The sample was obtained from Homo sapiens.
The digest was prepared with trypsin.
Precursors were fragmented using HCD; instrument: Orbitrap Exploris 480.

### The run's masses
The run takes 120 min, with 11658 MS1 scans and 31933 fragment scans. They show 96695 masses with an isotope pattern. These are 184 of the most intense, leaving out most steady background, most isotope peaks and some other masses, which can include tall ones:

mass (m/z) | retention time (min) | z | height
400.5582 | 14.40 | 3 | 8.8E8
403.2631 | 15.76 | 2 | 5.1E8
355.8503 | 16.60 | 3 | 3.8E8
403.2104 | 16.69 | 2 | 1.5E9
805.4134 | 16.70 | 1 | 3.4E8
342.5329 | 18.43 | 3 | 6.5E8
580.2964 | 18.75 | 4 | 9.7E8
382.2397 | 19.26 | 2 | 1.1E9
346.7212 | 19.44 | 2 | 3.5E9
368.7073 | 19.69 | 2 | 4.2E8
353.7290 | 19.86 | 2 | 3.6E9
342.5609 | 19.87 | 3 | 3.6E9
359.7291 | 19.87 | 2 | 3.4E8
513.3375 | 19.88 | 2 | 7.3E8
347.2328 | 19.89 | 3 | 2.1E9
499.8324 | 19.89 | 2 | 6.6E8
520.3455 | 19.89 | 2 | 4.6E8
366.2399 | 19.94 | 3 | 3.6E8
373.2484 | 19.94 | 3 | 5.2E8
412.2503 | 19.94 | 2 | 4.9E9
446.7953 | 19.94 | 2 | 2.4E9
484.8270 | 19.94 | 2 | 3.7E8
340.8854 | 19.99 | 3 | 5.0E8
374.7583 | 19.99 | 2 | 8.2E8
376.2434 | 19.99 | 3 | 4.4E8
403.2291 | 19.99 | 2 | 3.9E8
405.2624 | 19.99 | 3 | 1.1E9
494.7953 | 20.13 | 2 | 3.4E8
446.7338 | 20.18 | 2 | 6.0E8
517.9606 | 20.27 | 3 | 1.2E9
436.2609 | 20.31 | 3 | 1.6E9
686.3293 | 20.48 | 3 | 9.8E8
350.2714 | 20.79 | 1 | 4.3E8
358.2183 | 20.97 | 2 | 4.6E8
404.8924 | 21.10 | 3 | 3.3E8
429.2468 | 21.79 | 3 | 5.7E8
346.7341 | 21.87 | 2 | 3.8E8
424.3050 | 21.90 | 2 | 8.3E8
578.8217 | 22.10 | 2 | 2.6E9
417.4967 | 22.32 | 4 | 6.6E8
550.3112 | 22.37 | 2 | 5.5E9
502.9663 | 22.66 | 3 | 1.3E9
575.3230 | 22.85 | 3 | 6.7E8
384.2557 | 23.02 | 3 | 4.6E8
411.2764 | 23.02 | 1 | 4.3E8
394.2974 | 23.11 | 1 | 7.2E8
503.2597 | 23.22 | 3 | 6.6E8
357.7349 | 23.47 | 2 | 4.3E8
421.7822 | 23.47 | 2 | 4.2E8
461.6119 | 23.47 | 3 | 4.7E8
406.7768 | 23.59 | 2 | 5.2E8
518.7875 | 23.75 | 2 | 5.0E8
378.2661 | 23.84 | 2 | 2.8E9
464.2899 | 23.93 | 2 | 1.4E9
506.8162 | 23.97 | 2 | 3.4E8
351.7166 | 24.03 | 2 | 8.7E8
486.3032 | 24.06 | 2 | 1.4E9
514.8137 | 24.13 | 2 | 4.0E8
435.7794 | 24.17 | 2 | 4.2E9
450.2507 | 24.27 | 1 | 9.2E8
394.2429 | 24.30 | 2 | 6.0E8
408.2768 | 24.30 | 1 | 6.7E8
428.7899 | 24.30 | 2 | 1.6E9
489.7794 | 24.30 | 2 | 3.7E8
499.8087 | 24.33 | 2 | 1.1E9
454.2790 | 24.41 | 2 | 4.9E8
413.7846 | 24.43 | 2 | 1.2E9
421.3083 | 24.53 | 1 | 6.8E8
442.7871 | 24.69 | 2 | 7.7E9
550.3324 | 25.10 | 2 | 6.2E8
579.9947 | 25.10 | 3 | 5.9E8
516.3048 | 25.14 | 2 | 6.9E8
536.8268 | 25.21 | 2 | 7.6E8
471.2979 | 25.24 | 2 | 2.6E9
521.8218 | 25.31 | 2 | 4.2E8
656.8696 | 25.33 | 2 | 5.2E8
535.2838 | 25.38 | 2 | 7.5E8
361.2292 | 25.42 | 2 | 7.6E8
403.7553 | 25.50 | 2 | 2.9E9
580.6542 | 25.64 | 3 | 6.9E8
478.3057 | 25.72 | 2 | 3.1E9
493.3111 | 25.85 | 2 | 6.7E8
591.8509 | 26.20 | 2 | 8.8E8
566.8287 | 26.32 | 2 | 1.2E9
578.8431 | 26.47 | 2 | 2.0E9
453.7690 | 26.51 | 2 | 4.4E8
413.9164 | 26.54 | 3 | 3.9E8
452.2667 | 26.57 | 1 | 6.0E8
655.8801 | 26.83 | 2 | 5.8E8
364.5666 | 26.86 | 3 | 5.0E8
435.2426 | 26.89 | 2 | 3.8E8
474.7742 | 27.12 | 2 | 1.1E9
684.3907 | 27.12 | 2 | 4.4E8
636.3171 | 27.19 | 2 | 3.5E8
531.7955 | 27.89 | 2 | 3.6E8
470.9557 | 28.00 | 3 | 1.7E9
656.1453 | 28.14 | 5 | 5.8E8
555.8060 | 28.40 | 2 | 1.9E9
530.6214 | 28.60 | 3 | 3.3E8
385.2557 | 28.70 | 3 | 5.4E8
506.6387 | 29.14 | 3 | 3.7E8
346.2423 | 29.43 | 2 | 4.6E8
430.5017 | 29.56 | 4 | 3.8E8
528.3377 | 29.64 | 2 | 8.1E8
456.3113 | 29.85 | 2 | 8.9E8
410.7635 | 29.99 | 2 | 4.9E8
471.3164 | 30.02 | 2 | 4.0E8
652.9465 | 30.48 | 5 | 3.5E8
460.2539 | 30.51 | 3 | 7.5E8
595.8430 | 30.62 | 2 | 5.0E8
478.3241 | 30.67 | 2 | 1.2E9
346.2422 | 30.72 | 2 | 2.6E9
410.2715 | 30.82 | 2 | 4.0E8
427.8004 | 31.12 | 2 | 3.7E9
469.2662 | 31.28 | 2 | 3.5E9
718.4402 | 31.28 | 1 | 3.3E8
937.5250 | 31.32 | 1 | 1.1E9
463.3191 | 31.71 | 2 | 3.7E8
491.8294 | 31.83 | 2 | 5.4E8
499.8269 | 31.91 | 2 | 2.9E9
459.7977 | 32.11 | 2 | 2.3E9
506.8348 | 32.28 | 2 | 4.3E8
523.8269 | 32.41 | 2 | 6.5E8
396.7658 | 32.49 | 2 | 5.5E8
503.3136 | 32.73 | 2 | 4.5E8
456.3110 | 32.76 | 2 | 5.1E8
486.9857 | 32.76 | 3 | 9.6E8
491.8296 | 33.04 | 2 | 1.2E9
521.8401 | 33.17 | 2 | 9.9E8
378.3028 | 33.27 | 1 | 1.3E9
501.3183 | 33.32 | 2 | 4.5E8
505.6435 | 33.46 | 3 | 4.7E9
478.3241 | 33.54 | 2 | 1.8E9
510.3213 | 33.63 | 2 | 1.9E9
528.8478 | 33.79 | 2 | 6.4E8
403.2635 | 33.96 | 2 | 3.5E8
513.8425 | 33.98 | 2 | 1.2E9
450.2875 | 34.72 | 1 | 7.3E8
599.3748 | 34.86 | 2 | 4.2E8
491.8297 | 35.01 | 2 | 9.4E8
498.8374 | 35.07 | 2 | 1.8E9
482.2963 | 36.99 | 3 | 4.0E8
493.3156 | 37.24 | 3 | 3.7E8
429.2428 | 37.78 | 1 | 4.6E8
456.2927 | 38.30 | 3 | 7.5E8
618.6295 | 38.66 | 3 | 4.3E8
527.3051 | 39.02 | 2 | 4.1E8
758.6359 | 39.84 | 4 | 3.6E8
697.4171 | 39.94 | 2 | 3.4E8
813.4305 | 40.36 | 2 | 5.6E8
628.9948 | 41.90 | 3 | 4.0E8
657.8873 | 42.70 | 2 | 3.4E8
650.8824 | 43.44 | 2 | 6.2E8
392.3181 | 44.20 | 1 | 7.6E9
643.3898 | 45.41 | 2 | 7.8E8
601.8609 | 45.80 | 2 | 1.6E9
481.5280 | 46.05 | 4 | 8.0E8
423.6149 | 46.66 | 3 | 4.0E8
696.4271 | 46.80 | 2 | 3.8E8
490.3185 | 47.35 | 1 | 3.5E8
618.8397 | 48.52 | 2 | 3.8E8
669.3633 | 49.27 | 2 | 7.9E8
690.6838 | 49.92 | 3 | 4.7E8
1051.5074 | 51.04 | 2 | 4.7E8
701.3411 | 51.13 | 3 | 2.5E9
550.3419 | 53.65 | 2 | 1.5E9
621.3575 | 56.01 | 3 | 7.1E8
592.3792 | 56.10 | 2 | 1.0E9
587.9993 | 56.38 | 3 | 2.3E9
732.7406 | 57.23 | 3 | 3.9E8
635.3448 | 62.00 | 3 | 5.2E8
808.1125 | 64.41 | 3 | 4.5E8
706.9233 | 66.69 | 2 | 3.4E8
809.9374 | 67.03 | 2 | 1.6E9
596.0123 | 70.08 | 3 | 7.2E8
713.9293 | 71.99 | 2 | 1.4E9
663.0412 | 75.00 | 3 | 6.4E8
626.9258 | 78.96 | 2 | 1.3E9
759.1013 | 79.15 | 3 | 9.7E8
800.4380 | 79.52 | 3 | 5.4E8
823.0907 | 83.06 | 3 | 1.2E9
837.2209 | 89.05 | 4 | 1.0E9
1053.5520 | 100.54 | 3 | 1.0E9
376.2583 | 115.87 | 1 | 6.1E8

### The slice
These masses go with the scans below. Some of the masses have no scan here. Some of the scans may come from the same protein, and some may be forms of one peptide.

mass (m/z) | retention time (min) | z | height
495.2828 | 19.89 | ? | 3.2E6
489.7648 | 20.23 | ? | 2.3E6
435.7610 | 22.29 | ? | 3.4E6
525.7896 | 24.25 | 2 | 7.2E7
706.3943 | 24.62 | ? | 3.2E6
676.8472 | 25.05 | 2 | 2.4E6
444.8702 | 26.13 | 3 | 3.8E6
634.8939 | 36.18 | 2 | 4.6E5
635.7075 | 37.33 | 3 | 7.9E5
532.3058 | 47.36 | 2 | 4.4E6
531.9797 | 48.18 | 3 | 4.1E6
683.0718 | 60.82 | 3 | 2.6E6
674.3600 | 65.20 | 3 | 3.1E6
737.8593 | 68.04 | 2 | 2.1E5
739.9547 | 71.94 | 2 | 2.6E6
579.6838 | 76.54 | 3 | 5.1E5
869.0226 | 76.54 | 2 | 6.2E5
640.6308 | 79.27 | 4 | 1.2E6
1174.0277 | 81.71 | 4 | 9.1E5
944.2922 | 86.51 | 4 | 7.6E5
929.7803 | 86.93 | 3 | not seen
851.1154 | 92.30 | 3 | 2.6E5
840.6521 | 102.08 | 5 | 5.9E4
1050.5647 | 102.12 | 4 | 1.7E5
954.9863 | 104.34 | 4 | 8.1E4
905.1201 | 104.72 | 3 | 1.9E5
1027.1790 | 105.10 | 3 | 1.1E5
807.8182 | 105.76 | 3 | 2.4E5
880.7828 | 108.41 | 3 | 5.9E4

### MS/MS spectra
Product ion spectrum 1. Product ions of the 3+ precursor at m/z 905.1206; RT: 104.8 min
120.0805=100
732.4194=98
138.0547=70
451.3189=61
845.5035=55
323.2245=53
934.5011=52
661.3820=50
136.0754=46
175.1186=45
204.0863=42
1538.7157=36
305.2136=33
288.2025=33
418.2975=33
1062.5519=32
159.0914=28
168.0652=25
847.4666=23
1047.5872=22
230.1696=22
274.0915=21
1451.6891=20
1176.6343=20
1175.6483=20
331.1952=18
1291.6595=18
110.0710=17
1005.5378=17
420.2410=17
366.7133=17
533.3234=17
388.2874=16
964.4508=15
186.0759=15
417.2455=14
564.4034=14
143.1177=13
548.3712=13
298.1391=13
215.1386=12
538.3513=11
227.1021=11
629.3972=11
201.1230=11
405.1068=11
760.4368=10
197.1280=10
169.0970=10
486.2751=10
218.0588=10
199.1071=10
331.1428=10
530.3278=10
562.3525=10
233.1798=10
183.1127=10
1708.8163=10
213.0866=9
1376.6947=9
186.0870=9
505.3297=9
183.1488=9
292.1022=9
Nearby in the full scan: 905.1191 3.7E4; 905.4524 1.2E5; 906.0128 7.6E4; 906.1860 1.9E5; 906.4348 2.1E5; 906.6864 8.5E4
Fragment annotation: 175.12 y_1 | 288.20 y_2 | 417.25 y_3 | 530.33 y_4 | 629.40 y_5 | 760.44 y_6 | 847.47 y_7 | 934.50 y_8 | 1047.59 y_9 | 1176.63 y_10 | 1291.66 y_11 | 1451.69 y_12 | 1538.72 y_13 | 1708.82 y_15 | 420.24 b_1 | 533.32 b_2 | 661.38 b_3 | 732.42 b_4 | 845.50 b_5 | 1005.54 b_6 | 1062.55 b_7 | 1175.65 b_8 | 505.33 a_2 | 183.11 IS-18 internal | 201.12 IS internal | 218.06 C[Carbamidomethyl]G internal | 331.14 IC[Carbamidomethyl]G internal | 405.11 C[Carbamidomethyl]DE internal | 305.21 intact tag
Suggested sequence: [TMTpro]-DLQAIC[Carbamidomethyl]GISC[Carbamidomethyl]DELSSMVLELR (confidence 99%)

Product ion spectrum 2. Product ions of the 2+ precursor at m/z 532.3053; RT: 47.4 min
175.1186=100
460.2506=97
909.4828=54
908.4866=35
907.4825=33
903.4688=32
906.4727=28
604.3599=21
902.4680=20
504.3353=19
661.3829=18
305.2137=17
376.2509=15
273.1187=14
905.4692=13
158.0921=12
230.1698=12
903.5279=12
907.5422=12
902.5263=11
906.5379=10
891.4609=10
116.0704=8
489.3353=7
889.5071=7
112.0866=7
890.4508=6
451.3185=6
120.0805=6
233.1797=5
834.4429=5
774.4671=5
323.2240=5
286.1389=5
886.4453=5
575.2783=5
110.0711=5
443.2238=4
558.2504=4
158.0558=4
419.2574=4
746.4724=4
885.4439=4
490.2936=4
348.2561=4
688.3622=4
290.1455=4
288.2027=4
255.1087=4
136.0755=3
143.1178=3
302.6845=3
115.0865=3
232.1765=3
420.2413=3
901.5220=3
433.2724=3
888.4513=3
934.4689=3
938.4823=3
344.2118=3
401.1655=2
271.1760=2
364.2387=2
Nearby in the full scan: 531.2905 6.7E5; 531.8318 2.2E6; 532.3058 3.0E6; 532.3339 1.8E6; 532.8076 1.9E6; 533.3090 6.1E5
Fragment annotation: 175.12 y_1 | 290.15 y_2 | 460.25 y_4 | 575.28 y_5 | 688.36 y_6 | 376.25 b_1 | 489.34 b_2 | 604.36 b_3 | 661.38 b_4 | 774.47 b_5 | 158.09 y_1-17 | 273.12 y_2-17 | 443.22 y_4-17 | 558.25 y_5-17 | 348.26 a_1 | 746.47 a_5 | 286.14 IDG internal | 401.17 DGLD internal | 112.09 Imm-R-17 | 305.21 intact tag
Suggested sequence: [TMTpro]-AIDGLDR (confidence 98%)

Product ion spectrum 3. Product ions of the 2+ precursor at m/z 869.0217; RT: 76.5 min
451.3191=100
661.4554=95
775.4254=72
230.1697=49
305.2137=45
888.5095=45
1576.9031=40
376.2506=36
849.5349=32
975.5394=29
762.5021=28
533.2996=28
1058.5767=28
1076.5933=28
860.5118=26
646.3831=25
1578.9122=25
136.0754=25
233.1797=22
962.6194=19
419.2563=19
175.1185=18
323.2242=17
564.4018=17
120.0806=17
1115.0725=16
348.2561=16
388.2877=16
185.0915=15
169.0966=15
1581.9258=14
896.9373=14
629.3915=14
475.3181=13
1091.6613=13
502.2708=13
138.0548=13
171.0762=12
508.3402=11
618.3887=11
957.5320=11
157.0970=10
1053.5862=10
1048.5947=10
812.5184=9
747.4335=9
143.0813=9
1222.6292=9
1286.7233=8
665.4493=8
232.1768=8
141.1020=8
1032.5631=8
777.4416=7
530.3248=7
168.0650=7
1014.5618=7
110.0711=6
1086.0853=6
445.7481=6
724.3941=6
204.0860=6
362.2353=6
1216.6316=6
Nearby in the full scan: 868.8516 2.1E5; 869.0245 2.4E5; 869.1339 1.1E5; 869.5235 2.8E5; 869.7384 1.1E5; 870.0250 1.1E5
Fragment annotation: 451.32 y_1 | 564.40 y_2 | 661.46 y_3 | 762.50 y_4 | 849.53 y_5 | 962.62 y_6 | 1091.66 y_7 | 419.26 b_1 | 533.30 b_2 | 646.38 b_3 | 775.43 b_4 | 888.51 b_5 | 975.54 b_6 | 1076.59 b_7 | 1286.72 b_9 | 957.53 b_6-18 | 1058.58 b_7-18 | 618.39 a_3 | 747.43 a_4 | 1048.59 a_7 | 860.51 p-17^2 | 305.21 intact tag
Suggested sequence: [TMTpro]-NNLELSTPLK[TMTpro] (confidence 99%)

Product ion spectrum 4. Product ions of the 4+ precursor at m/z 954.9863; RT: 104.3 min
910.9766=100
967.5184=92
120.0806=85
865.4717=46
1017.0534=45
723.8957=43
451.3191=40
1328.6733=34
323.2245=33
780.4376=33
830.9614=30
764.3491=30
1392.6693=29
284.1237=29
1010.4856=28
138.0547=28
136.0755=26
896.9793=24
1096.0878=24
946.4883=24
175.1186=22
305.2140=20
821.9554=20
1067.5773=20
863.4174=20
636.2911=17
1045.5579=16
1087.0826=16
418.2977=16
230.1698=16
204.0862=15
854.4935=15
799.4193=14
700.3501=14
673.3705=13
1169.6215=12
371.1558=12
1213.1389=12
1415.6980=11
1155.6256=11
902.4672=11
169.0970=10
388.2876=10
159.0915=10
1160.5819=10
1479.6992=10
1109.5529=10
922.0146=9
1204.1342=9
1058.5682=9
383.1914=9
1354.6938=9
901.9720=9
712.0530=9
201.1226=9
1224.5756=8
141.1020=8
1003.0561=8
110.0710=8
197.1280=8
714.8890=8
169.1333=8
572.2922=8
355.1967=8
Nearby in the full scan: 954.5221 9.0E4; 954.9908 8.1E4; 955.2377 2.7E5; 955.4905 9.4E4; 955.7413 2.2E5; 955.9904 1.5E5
Fragment annotation: 175.12 y_1 | 636.29 y_4 | 764.35 y_5 | 863.42 y_6 | 1010.49 y_7 | 1109.55 y_8 | 1224.58 y_9 | 1392.67 y_11 | 1479.70 y_12 | 673.37 b_9^2 | 723.90 b_10^2 | 780.44 b_11^2 | 830.96 b_12^2 | 910.98 b_13^2 | 967.52 b_14^2 | 1017.05 b_15^2 | 1067.58 b_16^2 | 1096.09 b_17^2 | 1169.62 b_18^2 | 1213.14 b_19^2 | 1354.69 b_22^2 | 572.29 y_4-64 | 700.35 y_5-64 | 799.42 y_6-64 | 946.49 y_7-64 | 1045.56 y_8-64 | 1160.58 y_9-64 | 1328.67 y_11-64 | 1415.70 y_12-64 | 714.89 b_10-18^2 | 821.96 b_12-18^2 | 901.97 b_13-18^2 | 902.47 b_13-17^2 | 1058.57 b_16-18^2 | 1087.08 b_17-18^2 | 1204.13 b_19-18^2 | 141.10 PA-28 internal | 169.10 PA internal | 201.12 VT internal | 284.12 PAD internal | 371.16 SPAD internal | 383.19 PADV internal | 120.08 Imm-F | 159.09 Imm-W | 305.21 intact tag
Suggested sequence: [TMTpro]-EQLNLRESATITC[Carbamidomethyl]LVTGFSPADVFVQWM[Oxidation]QR (confidence 99%)

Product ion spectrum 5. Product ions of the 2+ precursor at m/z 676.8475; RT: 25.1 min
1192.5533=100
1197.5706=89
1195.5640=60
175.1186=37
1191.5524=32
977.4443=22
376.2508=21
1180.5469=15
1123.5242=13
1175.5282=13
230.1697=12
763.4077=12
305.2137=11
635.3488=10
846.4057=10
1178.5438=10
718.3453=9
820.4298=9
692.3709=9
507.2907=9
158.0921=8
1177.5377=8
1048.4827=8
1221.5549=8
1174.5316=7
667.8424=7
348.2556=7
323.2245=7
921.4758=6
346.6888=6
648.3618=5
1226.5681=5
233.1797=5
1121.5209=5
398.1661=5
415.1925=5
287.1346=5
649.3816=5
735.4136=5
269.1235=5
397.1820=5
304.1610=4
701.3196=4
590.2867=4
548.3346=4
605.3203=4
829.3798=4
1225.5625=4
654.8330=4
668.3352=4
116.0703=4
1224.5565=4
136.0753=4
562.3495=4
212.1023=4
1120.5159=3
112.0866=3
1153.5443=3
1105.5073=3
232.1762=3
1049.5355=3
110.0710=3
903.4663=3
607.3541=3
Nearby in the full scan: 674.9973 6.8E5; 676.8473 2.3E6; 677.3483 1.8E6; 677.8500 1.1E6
Fragment annotation: 175.12 y_1 | 304.16 y_2 | 590.29 y_5 | 718.35 y_7 | 846.41 y_8 | 977.44 y_9 | 376.25 b_1 | 507.29 b_2 | 635.35 b_3 | 692.37 b_4 | 763.41 b_5 | 820.43 b_6 | 921.48 b_7 | 1049.54 b_8 | 158.09 y_1-17 | 287.13 y_2-17 | 415.19 y_3-17 | 701.32 y_7-17 | 829.38 y_8-17 | 903.47 b_7-18 | 348.26 a_1 | 607.35 a_3 | 735.41 a_5 | 667.84 p-18^2 | 668.34 p-17^2 | 112.09 Imm-R-17 | 305.21 intact tag
Suggested sequence: [TMTpro]-AMQGAGTQER (confidence 99%)

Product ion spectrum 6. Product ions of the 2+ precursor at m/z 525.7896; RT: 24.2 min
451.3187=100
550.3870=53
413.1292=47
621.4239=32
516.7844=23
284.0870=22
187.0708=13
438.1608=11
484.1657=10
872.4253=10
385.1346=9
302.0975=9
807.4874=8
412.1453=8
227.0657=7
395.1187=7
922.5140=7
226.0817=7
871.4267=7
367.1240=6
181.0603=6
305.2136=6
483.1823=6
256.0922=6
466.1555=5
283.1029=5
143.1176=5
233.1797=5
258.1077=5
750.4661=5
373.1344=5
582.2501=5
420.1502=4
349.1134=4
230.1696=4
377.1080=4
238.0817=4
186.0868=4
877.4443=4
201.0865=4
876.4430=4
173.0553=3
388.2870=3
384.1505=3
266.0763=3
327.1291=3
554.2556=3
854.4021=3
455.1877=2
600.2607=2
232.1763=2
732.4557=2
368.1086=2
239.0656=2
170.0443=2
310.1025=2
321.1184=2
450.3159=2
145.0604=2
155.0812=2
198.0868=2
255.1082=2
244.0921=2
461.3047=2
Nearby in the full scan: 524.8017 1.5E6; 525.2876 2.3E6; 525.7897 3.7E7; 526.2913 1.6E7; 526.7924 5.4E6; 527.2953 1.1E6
Fragment annotation: 451.32 y_1 | 550.39 y_2 | 621.42 y_3 | 807.49 y_5 | 244.09 b_2 | 373.13 b_3 | 600.26 b_6 | 226.08 b_2-18 | 227.07 b_2-17 | 412.15 b_4-18 | 413.13 b_4-17 | 483.18 b_5-18 | 484.17 b_5-17 | 582.25 b_6-18 | 516.78 p-18^2 | 187.07 EG internal | 258.11 EGA internal | 305.21 intact tag
Suggested sequence: ENEGAVK[TMTpro] (confidence 45%) / EENGAVK[TMTpro] (confidence 30%) / something else (confidence 25%)
Two adjacent residues could be the other way round.

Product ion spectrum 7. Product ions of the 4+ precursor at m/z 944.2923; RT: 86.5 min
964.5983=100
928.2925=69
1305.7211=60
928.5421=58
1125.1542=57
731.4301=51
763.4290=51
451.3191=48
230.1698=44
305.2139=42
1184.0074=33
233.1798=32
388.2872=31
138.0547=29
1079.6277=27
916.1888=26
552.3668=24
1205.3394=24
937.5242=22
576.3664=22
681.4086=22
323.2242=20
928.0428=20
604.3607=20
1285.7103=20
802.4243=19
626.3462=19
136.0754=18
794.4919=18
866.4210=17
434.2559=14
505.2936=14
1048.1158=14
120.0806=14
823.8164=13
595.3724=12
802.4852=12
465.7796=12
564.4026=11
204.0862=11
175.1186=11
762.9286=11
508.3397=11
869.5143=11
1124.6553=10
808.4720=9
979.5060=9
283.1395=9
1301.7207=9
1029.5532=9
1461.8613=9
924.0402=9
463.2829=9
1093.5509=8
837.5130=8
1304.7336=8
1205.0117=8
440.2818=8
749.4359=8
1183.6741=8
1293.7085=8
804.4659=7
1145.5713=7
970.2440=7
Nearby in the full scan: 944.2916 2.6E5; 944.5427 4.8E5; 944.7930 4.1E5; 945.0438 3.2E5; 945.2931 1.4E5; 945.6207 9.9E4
Fragment annotation: 451.32 y_1 | 552.37 y_2 | 681.41 y_3 | 794.49 y_4 | 964.60 y_6 | 1079.63 y_7 | 1305.72 y_9 | 869.51 y_10^2 | 1048.12 y_13^2 | 1125.15 y_15^2 | 970.24 y_18^3 | 434.26 b_1 | 505.29 b_2 | 604.36 b_3 | 866.42 b_5 | 979.51 b_6 | 1093.55 b_7 | 763.43 b_8^2 | 823.82 b_14^3 | 937.52 b_17^3 | 802.42 b_5-64 | 1029.55 b_7-64 | 1461.86 b_8-64 | 576.37 a_3 | 928.29 p-64^4 | 120.08 Imm-F | 305.21 intact tag | 928.54 p-64^4 isotope
Suggested sequence: [TMTpro]-EAVM[Oxidation]DINK[TMTpro]PGPLFK[TMTpro]PEN[Deamidated]GLLETK[TMTpro] (confidence 98%)

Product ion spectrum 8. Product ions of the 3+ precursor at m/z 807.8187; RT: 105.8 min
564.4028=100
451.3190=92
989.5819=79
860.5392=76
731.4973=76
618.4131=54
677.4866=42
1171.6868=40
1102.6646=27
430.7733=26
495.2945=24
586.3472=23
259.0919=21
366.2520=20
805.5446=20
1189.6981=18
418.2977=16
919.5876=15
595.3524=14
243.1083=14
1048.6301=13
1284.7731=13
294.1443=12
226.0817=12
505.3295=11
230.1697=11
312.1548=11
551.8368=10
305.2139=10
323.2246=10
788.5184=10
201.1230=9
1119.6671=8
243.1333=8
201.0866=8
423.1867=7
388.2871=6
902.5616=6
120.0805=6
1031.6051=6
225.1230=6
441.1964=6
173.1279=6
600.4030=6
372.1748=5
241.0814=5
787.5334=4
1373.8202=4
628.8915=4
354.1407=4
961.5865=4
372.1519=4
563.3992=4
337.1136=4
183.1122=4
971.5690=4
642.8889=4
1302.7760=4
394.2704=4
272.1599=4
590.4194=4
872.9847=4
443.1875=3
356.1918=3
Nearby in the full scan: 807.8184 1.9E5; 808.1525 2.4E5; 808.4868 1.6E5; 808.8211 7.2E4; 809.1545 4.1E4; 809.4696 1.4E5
Fragment annotation: 451.32 y_1 | 564.40 y_2 | 677.49 y_3 | 805.54 y_4 | 919.59 y_5 | 1048.63 y_6 | 1119.67 y_7 | 418.30 b_1 | 505.33 b_2 | 618.41 b_3 | 731.50 b_4 | 860.54 b_5 | 989.58 b_6 | 1102.66 b_7 | 1189.70 b_8 | 1302.78 b_9 | 1373.82 b_10 | 787.53 y_4-18 | 788.52 y_4-17 | 902.56 y_5-17 | 1031.61 y_6-17 | 600.40 b_3-18 | 971.57 b_6-18 | 1171.69 b_8-18 | 1284.77 b_9-18 | 590.42 a_3 | 961.59 a_6 | 173.13 SL-28 internal | 183.11 SL-18 internal | 201.09 AE internal | 201.12 SL internal | 225.12 LE-18 internal | 241.08 EE-18 internal | 243.11 NQ internal | 243.13 LE internal | 259.09 EE internal | 272.16 SLA internal | 354.14 ENQ-18 internal | 356.19 NQL internal | 372.15 ENQ internal | 372.17 LEE internal | 443.19 AENQ internal | 305.21 intact tag
Suggested sequence: [TMTpro]-LSLLEELSLAENQLLK[TMTpro] (confidence 99%)

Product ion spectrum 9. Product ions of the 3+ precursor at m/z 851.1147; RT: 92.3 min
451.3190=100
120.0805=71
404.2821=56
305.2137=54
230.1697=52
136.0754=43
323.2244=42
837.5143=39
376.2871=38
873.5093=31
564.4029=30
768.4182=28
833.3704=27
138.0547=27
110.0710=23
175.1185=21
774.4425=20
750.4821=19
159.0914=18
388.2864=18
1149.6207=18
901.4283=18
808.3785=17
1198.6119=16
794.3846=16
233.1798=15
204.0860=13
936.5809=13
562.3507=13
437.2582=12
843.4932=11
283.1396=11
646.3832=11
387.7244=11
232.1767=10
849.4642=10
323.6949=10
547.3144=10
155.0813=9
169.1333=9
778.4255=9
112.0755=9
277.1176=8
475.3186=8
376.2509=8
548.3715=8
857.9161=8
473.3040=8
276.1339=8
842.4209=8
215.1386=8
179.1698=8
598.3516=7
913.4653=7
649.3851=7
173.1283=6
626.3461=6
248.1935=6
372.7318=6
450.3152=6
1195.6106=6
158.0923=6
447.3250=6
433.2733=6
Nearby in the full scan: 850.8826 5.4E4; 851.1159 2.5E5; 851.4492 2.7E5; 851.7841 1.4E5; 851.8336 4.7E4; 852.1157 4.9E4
Fragment annotation: 451.32 y_1 | 598.35 y_2 | 842.42 y_4 | 913.47 y_5 | 433.27 b_1 | 547.31 b_2 | 646.38 b_3 | 774.44 b_4 | 873.51 b_5 | 1149.62 b_7 | 649.39 y_3-64 | 778.43 y_4-64 | 849.46 y_5-64 | 120.08 Imm-F | 305.21 intact tag
Suggested sequence: [TMTpro]-QNVQVFEFQLTAEDM[Oxidation]K[TMTpro] (confidence 99%)

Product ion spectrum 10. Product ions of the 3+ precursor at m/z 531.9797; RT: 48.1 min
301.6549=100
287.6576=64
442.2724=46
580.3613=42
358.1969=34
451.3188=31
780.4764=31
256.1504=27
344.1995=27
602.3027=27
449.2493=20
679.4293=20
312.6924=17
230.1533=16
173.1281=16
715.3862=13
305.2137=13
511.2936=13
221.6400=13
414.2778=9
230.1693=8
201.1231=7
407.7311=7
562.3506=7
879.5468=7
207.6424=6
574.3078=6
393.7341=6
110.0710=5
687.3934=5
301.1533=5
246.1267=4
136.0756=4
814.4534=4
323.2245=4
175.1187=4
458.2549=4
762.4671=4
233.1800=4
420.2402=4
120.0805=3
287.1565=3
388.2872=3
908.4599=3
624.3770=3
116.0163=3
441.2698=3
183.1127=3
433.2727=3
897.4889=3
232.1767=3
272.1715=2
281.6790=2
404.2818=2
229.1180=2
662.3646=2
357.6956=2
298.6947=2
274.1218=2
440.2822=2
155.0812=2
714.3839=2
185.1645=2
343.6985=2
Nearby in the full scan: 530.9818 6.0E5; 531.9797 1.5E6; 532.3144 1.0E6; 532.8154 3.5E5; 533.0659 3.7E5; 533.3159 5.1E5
Fragment annotation: 451.32 y_1 | 580.36 y_2 | 679.43 y_3 | 780.48 y_4 | 879.55 y_5 | 442.27 b_1 | 221.64 b_1^2 | 602.30 b_2 | 301.65 b_2^2 | 715.39 b_3 | 358.20 b_3^2 | 814.45 b_4 | 407.73 b_4^2 | 458.25 b_5^2 | 562.35 y_2-18 | 281.68 y_2-18^2 | 762.47 y_4-18 | 897.49 b_5-18 | 449.25 b_5-18^2 | 414.28 a_1 | 574.31 a_2 | 687.39 a_3 | 173.13 VT-28 internal | 183.11 VT-18 internal | 201.12 VT internal | 229.12 VE internal | 246.13 C[Carbamidomethyl]L-28 internal | 274.12 C[Carbamidomethyl]L internal | 110.07 Imm-H | 305.21 intact tag
Suggested sequence: [TMTpro]-HC[Carbamidomethyl]LVTVEK[TMTpro] (confidence 99%)

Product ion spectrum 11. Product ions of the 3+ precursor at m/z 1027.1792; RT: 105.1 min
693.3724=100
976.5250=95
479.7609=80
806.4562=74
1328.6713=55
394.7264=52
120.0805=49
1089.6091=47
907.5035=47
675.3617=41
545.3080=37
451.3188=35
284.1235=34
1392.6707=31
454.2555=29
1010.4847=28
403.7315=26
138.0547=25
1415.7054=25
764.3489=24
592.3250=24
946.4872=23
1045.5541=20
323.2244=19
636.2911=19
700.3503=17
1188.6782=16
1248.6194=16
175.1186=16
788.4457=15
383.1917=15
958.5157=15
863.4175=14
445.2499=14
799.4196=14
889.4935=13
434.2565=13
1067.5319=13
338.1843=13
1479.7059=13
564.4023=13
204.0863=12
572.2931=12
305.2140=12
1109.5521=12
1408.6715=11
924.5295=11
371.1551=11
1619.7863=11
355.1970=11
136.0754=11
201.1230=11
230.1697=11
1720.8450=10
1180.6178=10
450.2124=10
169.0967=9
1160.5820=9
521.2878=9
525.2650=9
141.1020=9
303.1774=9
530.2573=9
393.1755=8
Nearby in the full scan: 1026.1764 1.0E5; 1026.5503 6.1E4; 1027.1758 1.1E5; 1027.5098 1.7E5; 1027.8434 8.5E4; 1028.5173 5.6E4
Fragment annotation: 175.12 y_1 | 303.18 y_2 | 1408.67 y_11 | 434.26 b_1 | 521.29 b_2 | 592.33 b_3 | 693.37 b_4 | 806.46 b_5 | 907.50 b_6 | 1067.53 b_7 | 1180.62 b_8 | 675.36 b_4-18 | 788.45 b_5-18 | 889.49 b_6-18 | 284.12 PAD internal | 371.16 SPAD internal | 383.19 PADV internal | 393.18 TGFS internal | 530.26 PADVF internal | 120.08 Imm-F | 305.21 intact tag
Suggested sequence: [TMTpro]-ESATITC[Carbamidomethyl]LVTGFSPADVFVQWM[Dioxidation]QR (confidence 25%) / [TMTpro]-ESATITC[Carbamidomethyl]LVTGFSPADVFVQW[Dioxidation]MQR (confidence 10%) / something else (confidence 65%)
Same sequence; the site is what is uncertain.

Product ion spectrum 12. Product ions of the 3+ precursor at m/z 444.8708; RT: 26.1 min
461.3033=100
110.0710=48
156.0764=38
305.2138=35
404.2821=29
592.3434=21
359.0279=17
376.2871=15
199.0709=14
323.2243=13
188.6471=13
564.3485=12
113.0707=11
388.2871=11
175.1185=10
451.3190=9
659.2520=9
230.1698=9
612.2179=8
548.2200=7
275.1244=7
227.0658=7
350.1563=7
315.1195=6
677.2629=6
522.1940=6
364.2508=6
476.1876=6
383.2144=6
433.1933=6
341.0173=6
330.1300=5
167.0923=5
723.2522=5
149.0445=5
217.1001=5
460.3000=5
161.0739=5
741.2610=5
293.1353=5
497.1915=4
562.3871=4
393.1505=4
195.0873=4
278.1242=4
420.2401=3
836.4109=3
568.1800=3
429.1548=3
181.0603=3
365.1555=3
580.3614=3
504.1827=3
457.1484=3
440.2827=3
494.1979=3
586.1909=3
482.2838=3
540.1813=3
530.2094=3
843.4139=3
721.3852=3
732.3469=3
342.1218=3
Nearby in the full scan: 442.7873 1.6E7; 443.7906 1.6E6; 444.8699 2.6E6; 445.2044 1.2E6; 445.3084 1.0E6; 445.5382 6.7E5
Fragment annotation: 156.08 y_1 | 293.14 y_2 | 350.16 y_3 | 497.19 y_4 | 612.22 y_5 | 741.26 y_6 | 404.28 b_1 | 461.30 b_2 | 592.34 b_3 | 721.39 b_4 | 836.41 b_5 | 275.12 y_2-18 | 433.19 y_4-64 | 548.22 y_5-64 | 677.26 y_6-64 | 723.25 y_6-18 | 376.29 a_1 | 564.35 a_3 | 167.09 GH-28 internal | 195.09 GH internal | 342.12 M[Oxidation]GH internal | 457.15 DM[Oxidation]GH internal | 110.07 Imm-H | 305.21 intact tag
Suggested sequence: [TMTpro]-VGMEDM[Oxidation]GHH (confidence 99%)

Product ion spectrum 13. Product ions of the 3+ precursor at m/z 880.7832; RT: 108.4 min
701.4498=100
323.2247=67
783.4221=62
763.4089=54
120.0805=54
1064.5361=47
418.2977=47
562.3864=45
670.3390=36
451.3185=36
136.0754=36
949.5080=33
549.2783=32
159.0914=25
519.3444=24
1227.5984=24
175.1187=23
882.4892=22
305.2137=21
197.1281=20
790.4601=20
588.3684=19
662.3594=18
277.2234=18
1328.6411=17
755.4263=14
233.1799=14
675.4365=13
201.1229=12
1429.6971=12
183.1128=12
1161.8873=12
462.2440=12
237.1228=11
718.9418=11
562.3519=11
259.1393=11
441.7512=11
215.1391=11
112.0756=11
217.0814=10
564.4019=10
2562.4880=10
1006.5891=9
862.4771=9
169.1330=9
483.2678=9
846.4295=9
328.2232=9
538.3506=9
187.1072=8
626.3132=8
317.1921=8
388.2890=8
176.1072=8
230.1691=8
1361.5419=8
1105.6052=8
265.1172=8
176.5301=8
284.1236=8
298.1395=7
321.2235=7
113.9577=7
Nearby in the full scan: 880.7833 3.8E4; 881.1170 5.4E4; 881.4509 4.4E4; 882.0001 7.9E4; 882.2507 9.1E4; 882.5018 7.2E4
Fragment annotation: 175.12 y_1 | 462.24 y_3 | 549.28 y_4 | 662.36 y_5 | 763.41 y_6 | 862.48 y_7 | 949.51 y_8 | 1064.54 y_9 | 1227.60 y_10 | 1328.64 y_11 | 1429.70 y_12 | 418.30 b_1 | 519.34 b_2 | 670.34 b_3 | 783.42 b_4 | 882.49 b_5 | 259.14 y_2-17 | 755.43 a_4 | 183.11 VT-18 internal | 187.11 SV internal | 197.13 LT-18 internal | 201.12 VT internal | 215.14 LT internal | 217.08 TD internal | 237.12 TY-28 internal | 265.12 TY internal | 136.08 Imm-Y | 159.09 Imm-W | 305.21 intact tag
Suggested sequence: [TMTpro]-LTC[Trioxidation]LVTDLTTYDSVTISWTR (confidence 90%)

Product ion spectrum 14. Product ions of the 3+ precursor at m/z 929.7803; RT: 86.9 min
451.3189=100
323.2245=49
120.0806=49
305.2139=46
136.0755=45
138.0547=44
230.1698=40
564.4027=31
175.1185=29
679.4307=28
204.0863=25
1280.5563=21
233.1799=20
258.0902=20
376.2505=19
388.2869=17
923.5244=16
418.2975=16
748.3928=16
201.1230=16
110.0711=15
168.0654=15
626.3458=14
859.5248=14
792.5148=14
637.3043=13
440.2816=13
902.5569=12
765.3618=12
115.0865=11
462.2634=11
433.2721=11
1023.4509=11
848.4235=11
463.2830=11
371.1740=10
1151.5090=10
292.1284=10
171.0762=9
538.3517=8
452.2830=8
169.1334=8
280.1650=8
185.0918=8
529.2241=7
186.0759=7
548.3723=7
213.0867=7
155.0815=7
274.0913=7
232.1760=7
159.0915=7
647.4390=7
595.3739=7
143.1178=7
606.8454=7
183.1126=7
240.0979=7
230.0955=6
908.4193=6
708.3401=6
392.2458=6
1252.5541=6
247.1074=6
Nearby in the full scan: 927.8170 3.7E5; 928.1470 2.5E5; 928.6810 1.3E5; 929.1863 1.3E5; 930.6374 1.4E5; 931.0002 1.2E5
Fragment annotation: 451.32 y_1 | 564.40 y_2 | 923.52 y_5 | 462.26 y_5^2 | 433.27 b_1 | 748.39 b_3 | 908.42 b_4 | 1023.45 b_5 | 1151.51 b_6 | 1280.56 b_7 | 647.44 y_3-64 | 859.52 y_5-64 | 1252.55 a_7 | 371.17 PC[Carbamidomethyl]L internal | 159.09 Imm-W | 305.21 intact tag
Suggested sequence: [TMTpro]-QWQ[Deamidated]C[Carbamidomethyl]DQEPC[Carbamidomethyl]LVDPDM[Oxidation]IK[TMTpro] (confidence 70%) / [TMTpro]-QWQ[Deamidated]C[Carbamidomethyl]DQEPC[Carbamidomethyl]LVDP[Oxidation]DMIK[TMTpro] (confidence 15%) / [TMTpro]-Q[Deamidated]WQC[Carbamidomethyl]DQEPC[Carbamidomethyl]LVDPDM[Oxidation]IK[TMTpro] (confidence 5%)
Same sequence; the site is what is uncertain.

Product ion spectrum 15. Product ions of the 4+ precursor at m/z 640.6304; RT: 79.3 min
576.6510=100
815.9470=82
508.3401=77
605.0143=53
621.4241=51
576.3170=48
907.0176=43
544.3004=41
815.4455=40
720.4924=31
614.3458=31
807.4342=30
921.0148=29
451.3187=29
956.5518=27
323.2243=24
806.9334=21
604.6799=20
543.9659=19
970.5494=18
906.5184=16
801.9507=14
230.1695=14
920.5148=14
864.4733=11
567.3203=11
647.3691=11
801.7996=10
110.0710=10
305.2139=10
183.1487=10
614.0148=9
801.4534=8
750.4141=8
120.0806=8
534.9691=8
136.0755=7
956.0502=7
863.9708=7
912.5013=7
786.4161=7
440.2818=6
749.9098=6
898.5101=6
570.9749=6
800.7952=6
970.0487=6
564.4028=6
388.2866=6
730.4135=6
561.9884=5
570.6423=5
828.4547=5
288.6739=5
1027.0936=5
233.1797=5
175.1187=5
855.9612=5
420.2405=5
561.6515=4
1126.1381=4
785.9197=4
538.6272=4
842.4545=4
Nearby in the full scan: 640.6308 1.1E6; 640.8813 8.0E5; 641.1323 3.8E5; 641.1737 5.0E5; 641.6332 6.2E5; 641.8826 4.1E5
Fragment annotation: 451.32 y_1 | 508.34 y_2 | 621.42 y_3 | 720.49 y_4 | 420.24 b_1 | 288.67 b_2^2 | 815.45 b_11^2 | 543.97 b_11^3 | 863.97 b_12^2 | 576.32 b_12^3 | 920.51 b_13^2 | 614.01 b_13^3 | 970.05 b_14^2 | 749.91 b_10-17^2 | 806.93 b_11-17^2 | 305.21 intact tag | 750.41 b_10-17^2 isotope | 807.43 b_11-17^2 isotope | 864.47 b_12^2 isotope | 921.01 b_13^2 isotope
Suggested sequence: [TMTpro]-DRIEEIRLEGNPIVLGK[TMTpro] (confidence 99%)

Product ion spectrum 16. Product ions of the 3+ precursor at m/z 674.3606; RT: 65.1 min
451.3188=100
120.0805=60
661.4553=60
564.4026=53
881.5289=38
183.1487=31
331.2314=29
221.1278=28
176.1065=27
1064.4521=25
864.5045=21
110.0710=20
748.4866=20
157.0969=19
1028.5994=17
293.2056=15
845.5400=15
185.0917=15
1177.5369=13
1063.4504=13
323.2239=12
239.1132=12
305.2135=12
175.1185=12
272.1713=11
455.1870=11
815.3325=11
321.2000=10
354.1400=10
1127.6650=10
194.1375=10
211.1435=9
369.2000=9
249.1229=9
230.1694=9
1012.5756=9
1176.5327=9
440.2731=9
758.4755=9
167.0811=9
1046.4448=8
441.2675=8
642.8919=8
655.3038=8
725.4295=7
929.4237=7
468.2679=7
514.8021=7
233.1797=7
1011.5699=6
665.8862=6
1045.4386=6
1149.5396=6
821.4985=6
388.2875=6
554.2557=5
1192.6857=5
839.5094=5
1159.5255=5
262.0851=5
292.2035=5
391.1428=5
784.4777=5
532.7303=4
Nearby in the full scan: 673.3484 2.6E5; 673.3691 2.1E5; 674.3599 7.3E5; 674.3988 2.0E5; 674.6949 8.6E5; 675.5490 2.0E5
Fragment annotation: 451.32 y_1 | 564.40 y_2 | 661.46 y_3 | 331.23 y_3^2 | 748.49 y_4 | 845.54 y_5 | 249.12 b_2 | 1063.45 b_9 | 1176.53 b_10 | 391.14 b_3-18 | 1045.44 b_9-18 | 221.13 a_2 | 157.10 PS-28 internal | 167.08 PS-18 internal | 183.15 LP-28 internal | 185.09 PS internal | 211.14 LP internal | 239.11 TH internal | 262.09 TC[Carbamidomethyl] internal | 354.14 HTD internal | 455.19 THTD internal | 110.07 Imm-H | 120.08 Imm-F | 305.21 intact tag
Suggested sequence: FTC[Carbamidomethyl]TVTHTDLPSPLK[TMTpro] (confidence 99%)

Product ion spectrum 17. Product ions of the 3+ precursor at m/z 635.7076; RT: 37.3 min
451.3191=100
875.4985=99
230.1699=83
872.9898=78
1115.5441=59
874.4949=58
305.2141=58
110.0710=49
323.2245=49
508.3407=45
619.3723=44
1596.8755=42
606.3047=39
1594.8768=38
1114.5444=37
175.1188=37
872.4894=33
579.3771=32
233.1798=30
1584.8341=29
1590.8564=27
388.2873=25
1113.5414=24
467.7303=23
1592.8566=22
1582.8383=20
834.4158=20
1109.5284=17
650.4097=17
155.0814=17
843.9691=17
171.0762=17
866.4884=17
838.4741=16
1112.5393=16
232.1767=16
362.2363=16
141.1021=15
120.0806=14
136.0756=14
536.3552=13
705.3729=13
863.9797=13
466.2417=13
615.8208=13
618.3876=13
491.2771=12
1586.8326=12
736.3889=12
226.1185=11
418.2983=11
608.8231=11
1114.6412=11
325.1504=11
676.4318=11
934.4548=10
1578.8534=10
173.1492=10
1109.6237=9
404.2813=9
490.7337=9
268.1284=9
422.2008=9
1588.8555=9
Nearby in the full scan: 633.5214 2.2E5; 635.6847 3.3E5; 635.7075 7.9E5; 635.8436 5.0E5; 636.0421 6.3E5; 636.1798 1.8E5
Fragment annotation: 451.32 y_1 | 536.36 y_4^2 | 650.41 y_6^2 | 362.24 b_1 | 491.28 b_2 | 606.30 b_3 | 705.37 b_4 | 834.42 b_5 | 305.21 intact tag
Suggested sequence: [TMTpro]-GEDVETSK[TMTpro]K[TMTpro] (confidence 85%) / something else (confidence 15%)

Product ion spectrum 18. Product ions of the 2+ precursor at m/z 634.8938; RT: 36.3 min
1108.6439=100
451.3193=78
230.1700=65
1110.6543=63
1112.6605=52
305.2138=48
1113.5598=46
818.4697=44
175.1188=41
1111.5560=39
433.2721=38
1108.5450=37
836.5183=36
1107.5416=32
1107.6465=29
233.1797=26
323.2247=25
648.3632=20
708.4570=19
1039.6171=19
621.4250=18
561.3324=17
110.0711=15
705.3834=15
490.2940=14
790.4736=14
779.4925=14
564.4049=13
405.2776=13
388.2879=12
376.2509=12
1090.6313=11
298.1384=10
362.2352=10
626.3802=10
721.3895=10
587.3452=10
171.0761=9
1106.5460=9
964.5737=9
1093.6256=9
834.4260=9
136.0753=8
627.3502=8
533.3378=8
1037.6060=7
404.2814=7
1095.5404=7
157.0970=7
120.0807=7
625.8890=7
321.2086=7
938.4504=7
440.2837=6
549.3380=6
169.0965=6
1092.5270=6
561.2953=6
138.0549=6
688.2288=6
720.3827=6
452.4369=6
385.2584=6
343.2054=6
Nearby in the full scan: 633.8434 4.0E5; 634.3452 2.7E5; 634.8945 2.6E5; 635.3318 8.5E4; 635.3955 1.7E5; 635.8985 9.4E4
Fragment annotation: 451.32 y_1 | 564.40 y_2 | 621.43 y_3 | 708.46 y_4 | 779.49 y_5 | 836.52 y_6 | 433.27 b_1 | 490.29 b_2 | 561.33 b_3 | 648.36 b_4 | 705.38 b_5 | 818.47 b_6 | 405.28 a_1 | 533.34 a_3 | 790.47 a_6 | 625.89 p-18^2 | 626.38 p-17^2 | 305.21 intact tag
Suggested sequence: [TMTpro]-QGASGIK[TMTpro] (confidence 99%)

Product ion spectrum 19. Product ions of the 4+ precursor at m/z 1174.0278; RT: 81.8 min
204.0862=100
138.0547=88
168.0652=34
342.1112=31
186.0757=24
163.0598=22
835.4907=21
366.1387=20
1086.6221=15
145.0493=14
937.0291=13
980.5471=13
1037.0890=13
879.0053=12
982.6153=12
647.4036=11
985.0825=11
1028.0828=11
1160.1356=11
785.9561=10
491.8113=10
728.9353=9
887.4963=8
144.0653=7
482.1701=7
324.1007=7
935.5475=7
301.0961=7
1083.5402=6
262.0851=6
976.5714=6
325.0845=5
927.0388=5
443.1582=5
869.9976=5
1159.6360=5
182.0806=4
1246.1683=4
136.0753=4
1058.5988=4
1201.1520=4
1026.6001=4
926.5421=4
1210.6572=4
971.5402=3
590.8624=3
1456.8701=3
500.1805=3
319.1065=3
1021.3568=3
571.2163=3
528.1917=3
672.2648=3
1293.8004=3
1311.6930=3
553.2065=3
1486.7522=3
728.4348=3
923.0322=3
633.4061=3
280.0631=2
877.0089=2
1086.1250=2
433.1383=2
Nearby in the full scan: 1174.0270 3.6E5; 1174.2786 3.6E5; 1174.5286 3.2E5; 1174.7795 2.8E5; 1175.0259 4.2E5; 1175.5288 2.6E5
Fragment annotation: -
Suggested sequence: no peptide assigned

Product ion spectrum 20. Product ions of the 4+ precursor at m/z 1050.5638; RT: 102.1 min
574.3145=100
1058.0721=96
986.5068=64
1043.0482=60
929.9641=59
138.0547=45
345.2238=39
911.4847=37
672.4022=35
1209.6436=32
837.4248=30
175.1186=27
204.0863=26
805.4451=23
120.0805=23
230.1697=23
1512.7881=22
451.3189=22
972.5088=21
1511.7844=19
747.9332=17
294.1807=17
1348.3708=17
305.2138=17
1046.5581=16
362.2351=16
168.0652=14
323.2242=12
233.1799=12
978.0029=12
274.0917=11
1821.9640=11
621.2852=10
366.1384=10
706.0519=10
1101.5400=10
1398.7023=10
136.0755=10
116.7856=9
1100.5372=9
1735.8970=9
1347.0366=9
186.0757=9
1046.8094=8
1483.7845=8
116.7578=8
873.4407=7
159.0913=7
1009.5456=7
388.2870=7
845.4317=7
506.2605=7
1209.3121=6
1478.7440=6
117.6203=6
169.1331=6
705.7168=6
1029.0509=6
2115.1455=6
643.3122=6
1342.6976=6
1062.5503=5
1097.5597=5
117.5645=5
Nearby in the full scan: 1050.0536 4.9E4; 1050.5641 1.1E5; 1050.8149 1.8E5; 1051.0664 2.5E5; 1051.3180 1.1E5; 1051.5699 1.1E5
Fragment annotation: 175.12 y_1 | 345.22 y_3 | 672.40 y_6 | 1062.55 y_9 | 747.93 y_10^2 | 805.45 y_11^2 | 1821.96 y_13 | 911.48 y_13^2 | 1009.55 y_15^2 | 2115.15 y_16 | 1058.07 y_16^2 | 705.72 y_16^3 | 1209.31 y_30^3 | 362.24 b_1 | 574.31 b_3 | 845.43 b_6 | 837.42 b_13^2 | 929.96 b_15^2 | 986.51 b_16^2 | 1043.05 b_17^2 | 1046.56 b_24^3 | 294.18 PPV internal | 506.26 PPVPD internal | 621.29 PPVPDD internal | 120.08 Imm-F | 305.21 intact tag | 706.05 y_16^3 isotope
Suggested sequence: [TMTpro]-GPDPSSPAFRIEDANLIPPVPDDK[TMTpro]FQDLVDAVR (confidence 90%)

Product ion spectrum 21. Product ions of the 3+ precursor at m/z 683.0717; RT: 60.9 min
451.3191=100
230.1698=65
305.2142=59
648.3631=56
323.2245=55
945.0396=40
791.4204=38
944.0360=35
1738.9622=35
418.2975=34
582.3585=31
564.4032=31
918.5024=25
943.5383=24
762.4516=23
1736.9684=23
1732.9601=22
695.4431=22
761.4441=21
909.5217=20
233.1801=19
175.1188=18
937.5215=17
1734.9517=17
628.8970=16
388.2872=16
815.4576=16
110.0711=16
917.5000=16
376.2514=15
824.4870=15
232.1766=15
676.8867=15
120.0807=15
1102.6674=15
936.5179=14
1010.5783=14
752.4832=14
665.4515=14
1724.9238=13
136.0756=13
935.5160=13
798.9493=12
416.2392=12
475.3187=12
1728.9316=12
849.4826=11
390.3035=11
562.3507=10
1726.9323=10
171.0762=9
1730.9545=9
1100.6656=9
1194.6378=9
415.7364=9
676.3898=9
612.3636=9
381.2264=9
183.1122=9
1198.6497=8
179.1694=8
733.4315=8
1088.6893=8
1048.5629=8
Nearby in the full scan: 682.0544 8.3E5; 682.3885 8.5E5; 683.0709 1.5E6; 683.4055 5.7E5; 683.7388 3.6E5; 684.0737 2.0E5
Fragment annotation: 451.32 y_1 | 582.36 y_2 | 695.44 y_3 | 824.49 y_4 | 628.90 y_5^2 | 815.46 y_9^2 | 418.30 b_1 | 475.32 b_2 | 562.35 b_3 | 676.39 b_4 | 791.42 b_5 | 612.36 b_6^2 | 676.89 b_7^2 | 733.43 b_8^2 | 798.95 b_9^2 | 390.30 a_1 | 305.21 intact tag
Suggested sequence: [TMTpro]-LGSNDK[TMTpro]EIMK[TMTpro] (confidence 99%)
Probably mixed in: [TMTpro]-ATGGGLSSVGGGSSTIK[TMTpro], charge 3, m/z 682.05; its peaks: 564.40 y_2 | 648.36 b_5 | 665.45 y_3 | 752.48 y_4 | 761.44 b_6 | 935.52 b_8 | 1010.58 y_8

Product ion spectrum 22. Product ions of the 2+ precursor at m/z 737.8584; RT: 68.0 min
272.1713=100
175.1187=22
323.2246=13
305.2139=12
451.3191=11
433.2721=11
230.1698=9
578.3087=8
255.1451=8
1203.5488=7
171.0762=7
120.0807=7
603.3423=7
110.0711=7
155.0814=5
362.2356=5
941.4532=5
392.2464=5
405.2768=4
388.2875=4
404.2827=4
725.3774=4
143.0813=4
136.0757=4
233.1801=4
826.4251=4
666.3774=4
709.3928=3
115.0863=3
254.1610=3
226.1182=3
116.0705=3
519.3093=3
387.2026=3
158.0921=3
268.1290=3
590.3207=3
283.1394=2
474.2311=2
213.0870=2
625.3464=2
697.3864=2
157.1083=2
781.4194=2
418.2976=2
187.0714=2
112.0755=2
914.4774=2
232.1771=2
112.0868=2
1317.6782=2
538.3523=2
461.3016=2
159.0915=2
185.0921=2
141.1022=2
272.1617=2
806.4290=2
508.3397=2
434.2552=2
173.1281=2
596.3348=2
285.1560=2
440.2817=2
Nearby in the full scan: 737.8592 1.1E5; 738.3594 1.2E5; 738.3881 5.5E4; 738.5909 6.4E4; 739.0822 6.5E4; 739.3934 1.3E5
Fragment annotation: 175.12 y_1 | 272.17 y_2 | 387.20 y_3 | 392.25 b_1 | 578.31 b_3 | 725.38 b_4 | 826.43 b_5 | 941.45 b_6 | 1203.55 b_8 | 157.11 y_1-18 | 158.09 y_1-17 | 254.16 y_2-18 | 255.15 y_2-17 | 697.39 a_4 | 185.09 DP-28 internal | 187.07 AD internal | 213.09 DP internal | 112.09 Imm-R-17 | 120.08 Imm-F | 305.21 intact tag
Suggested sequence: [TMTpro]-SADFTN[Deamidated]FDPR (confidence 99%)

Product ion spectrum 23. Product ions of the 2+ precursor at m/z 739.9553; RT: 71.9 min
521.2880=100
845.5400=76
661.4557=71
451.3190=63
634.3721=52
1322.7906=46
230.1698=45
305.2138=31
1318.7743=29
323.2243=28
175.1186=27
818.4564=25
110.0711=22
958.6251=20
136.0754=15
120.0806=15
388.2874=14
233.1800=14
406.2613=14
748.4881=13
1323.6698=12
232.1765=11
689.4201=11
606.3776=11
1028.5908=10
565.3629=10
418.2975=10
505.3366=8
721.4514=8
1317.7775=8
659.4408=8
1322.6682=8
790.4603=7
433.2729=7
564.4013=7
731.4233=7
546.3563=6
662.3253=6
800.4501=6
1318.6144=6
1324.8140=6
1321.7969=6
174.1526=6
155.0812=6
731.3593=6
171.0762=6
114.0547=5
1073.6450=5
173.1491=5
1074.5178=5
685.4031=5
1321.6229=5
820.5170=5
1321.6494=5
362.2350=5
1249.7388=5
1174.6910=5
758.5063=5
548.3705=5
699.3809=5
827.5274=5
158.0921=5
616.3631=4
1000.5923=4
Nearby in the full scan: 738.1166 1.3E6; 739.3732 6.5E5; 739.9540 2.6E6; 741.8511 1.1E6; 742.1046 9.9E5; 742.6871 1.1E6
Compared with scan 16, the neutral mass is about 542.16 Da lighter. Shared peaks include scan 16's y_1, y_2, y_3, y_4 and y_5. Shifted by that mass: scan 16's b_9 to 521.29 (b_2 here), b_10 to 634.37 (b_3 here).
Fragment annotation: 451.32 y_1 | 564.40 y_2 | 661.46 y_3 | 748.49 y_4 | 845.54 y_5 | 958.63 y_6 | 1073.65 y_7 | 406.26 b_1 | 521.29 b_2 | 634.37 b_3 | 731.42 b_4 | 818.46 b_5 | 1028.59 b_7 | 827.53 y_5-18 | 616.36 b_3-18 | 800.45 b_5-18 | 606.38 a_3 | 790.46 a_5 | 1000.59 a_7 | 305.21 intact tag
Suggested sequence: [TMTpro]-TDLPSPLK[TMTpro] (confidence 99%)

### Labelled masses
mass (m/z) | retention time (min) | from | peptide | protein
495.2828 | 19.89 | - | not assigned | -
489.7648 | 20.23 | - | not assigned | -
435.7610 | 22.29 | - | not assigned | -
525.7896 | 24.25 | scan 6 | ENEGAVK[TMTpro] (only a guess) | -
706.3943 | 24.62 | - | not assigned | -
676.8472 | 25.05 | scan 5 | [TMTpro]-AMQGAGTQER | ANXA7
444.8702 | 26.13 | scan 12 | [TMTpro]-VGMEDM[Oxidation]GHH | TINAGL1
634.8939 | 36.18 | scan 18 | [TMTpro]-QGASGIK[TMTpro] | PROS1
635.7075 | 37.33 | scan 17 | [TMTpro]-GEDVETSK[TMTpro]K[TMTpro] | EDF1
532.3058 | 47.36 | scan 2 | [TMTpro]-AIDGLDR | AKR1C3
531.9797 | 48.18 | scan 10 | [TMTpro]-HC[Carbamidomethyl]LVTVEK[TMTpro] | PROS1
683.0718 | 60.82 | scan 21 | [TMTpro]-LGSNDK[TMTpro]EIMK[TMTpro] | TINAGL1
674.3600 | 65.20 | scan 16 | FTC[Carbamidomethyl]TVTHTDLPSPLK[TMTpro] | Immunoglobulin mu heavy chain (P0DOX6) (or a close relative)
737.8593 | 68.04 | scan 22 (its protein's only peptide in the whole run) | [TMTpro]-SADFTN[Deamidated]FDPR | CA2 (rests on one peptide)
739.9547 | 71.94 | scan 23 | [TMTpro]-TDLPSPLK[TMTpro] | Immunoglobulin mu heavy chain (P0DOX6) (or a close relative)
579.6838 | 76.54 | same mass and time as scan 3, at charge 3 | [TMTpro]-NNLELSTPLK[TMTpro] | PROS1
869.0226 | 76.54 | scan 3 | [TMTpro]-NNLELSTPLK[TMTpro] | PROS1
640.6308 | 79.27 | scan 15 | [TMTpro]-DRIEEIRLEGNPIVLGK[TMTpro] | OGN
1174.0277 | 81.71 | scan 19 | not assigned | -
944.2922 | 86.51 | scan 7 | [TMTpro]-EAVM[Oxidation]DINK[TMTpro]PGPLFK[TMTpro]PEN[Deamidated]GLLETK[TMTpro] | PROS1
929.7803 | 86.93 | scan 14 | [TMTpro]-QWQ[Deamidated]C[Carbamidomethyl]DQEPC[Carbamidomethyl]LVDPDM[Oxidation]IK[TMTpro] (site uncertain) | TINAGL1
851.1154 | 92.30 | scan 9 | [TMTpro]-QNVQVFEFQLTAEDM[Oxidation]K[TMTpro] | AKR1C3
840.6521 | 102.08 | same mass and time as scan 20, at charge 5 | [TMTpro]-GPDPSSPAFRIEDANLIPPVPDDK[TMTpro]FQDLVDAVR | THBS1
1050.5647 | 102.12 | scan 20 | [TMTpro]-GPDPSSPAFRIEDANLIPPVPDDK[TMTpro]FQDLVDAVR | THBS1
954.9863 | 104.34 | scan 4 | [TMTpro]-EQLNLRESATITC[Carbamidomethyl]LVTGFSPADVFVQWM[Oxidation]QR | Immunoglobulin mu heavy chain (P0DOX6) (or a close relative)
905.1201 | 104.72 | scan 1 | [TMTpro]-DLQAIC[Carbamidomethyl]GISC[Carbamidomethyl]DELSSMVLELR | THBS1
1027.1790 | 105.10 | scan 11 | [TMTpro]-ESATITC[Carbamidomethyl]LVTGFSPADVFVQWM[Dioxidation]QR (only a guess) | Immunoglobulin mu heavy chain (P0DOX6) (or a close relative), if the peptide is right
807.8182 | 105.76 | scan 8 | [TMTpro]-LSLLEELSLAENQLLK[TMTpro] | OGN
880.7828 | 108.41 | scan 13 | [TMTpro]-LTC[Trioxidation]LVTDLTTYDSVTISWTR | Immunoglobulin mu heavy chain (P0DOX6) (or a close relative)

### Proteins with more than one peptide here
- Scans 1 and 20: 2 peptides of Thrombospondin-1 (THBS1, P07996). These scans cover residues 51-83 and 265-285 of its 1170 residues.
- Scans 2 and 9: 2 peptides of Aldo-keto reductase family 1 member C3 (AKR1C3, P42330). These scans cover residues 279-301 of its 323 residues.
- Scans 3, 7, 10 and 18: 4 peptides of Vitamin K-dependent protein S (PROS1, P07225). These scans cover residues 402-424, 458-464, 474-481 and 582-591 of its 676 residues.
- Scans 4, 13, 16 and 23: 4 peptides of Immunoglobulin mu heavy chain (P0DOX6). These scans cover residues 365-384, 424-438 and 462-491 of its 576 residues. Each could also come from a close relative. Scan 11 may belong here too.
- Scans 8 and 15: 2 peptides of Mimecan (OGN, P20774). These scans cover residues 166-181 and 265-281 of its 298 residues.
- Scans 12, 14 and 21: 3 peptides of Tubulointerstitial nephritis antigen-like (TINAGL1, Q9GZM7). These scans cover residues 132-148, 346-355 and 459-467 of its 467 residues.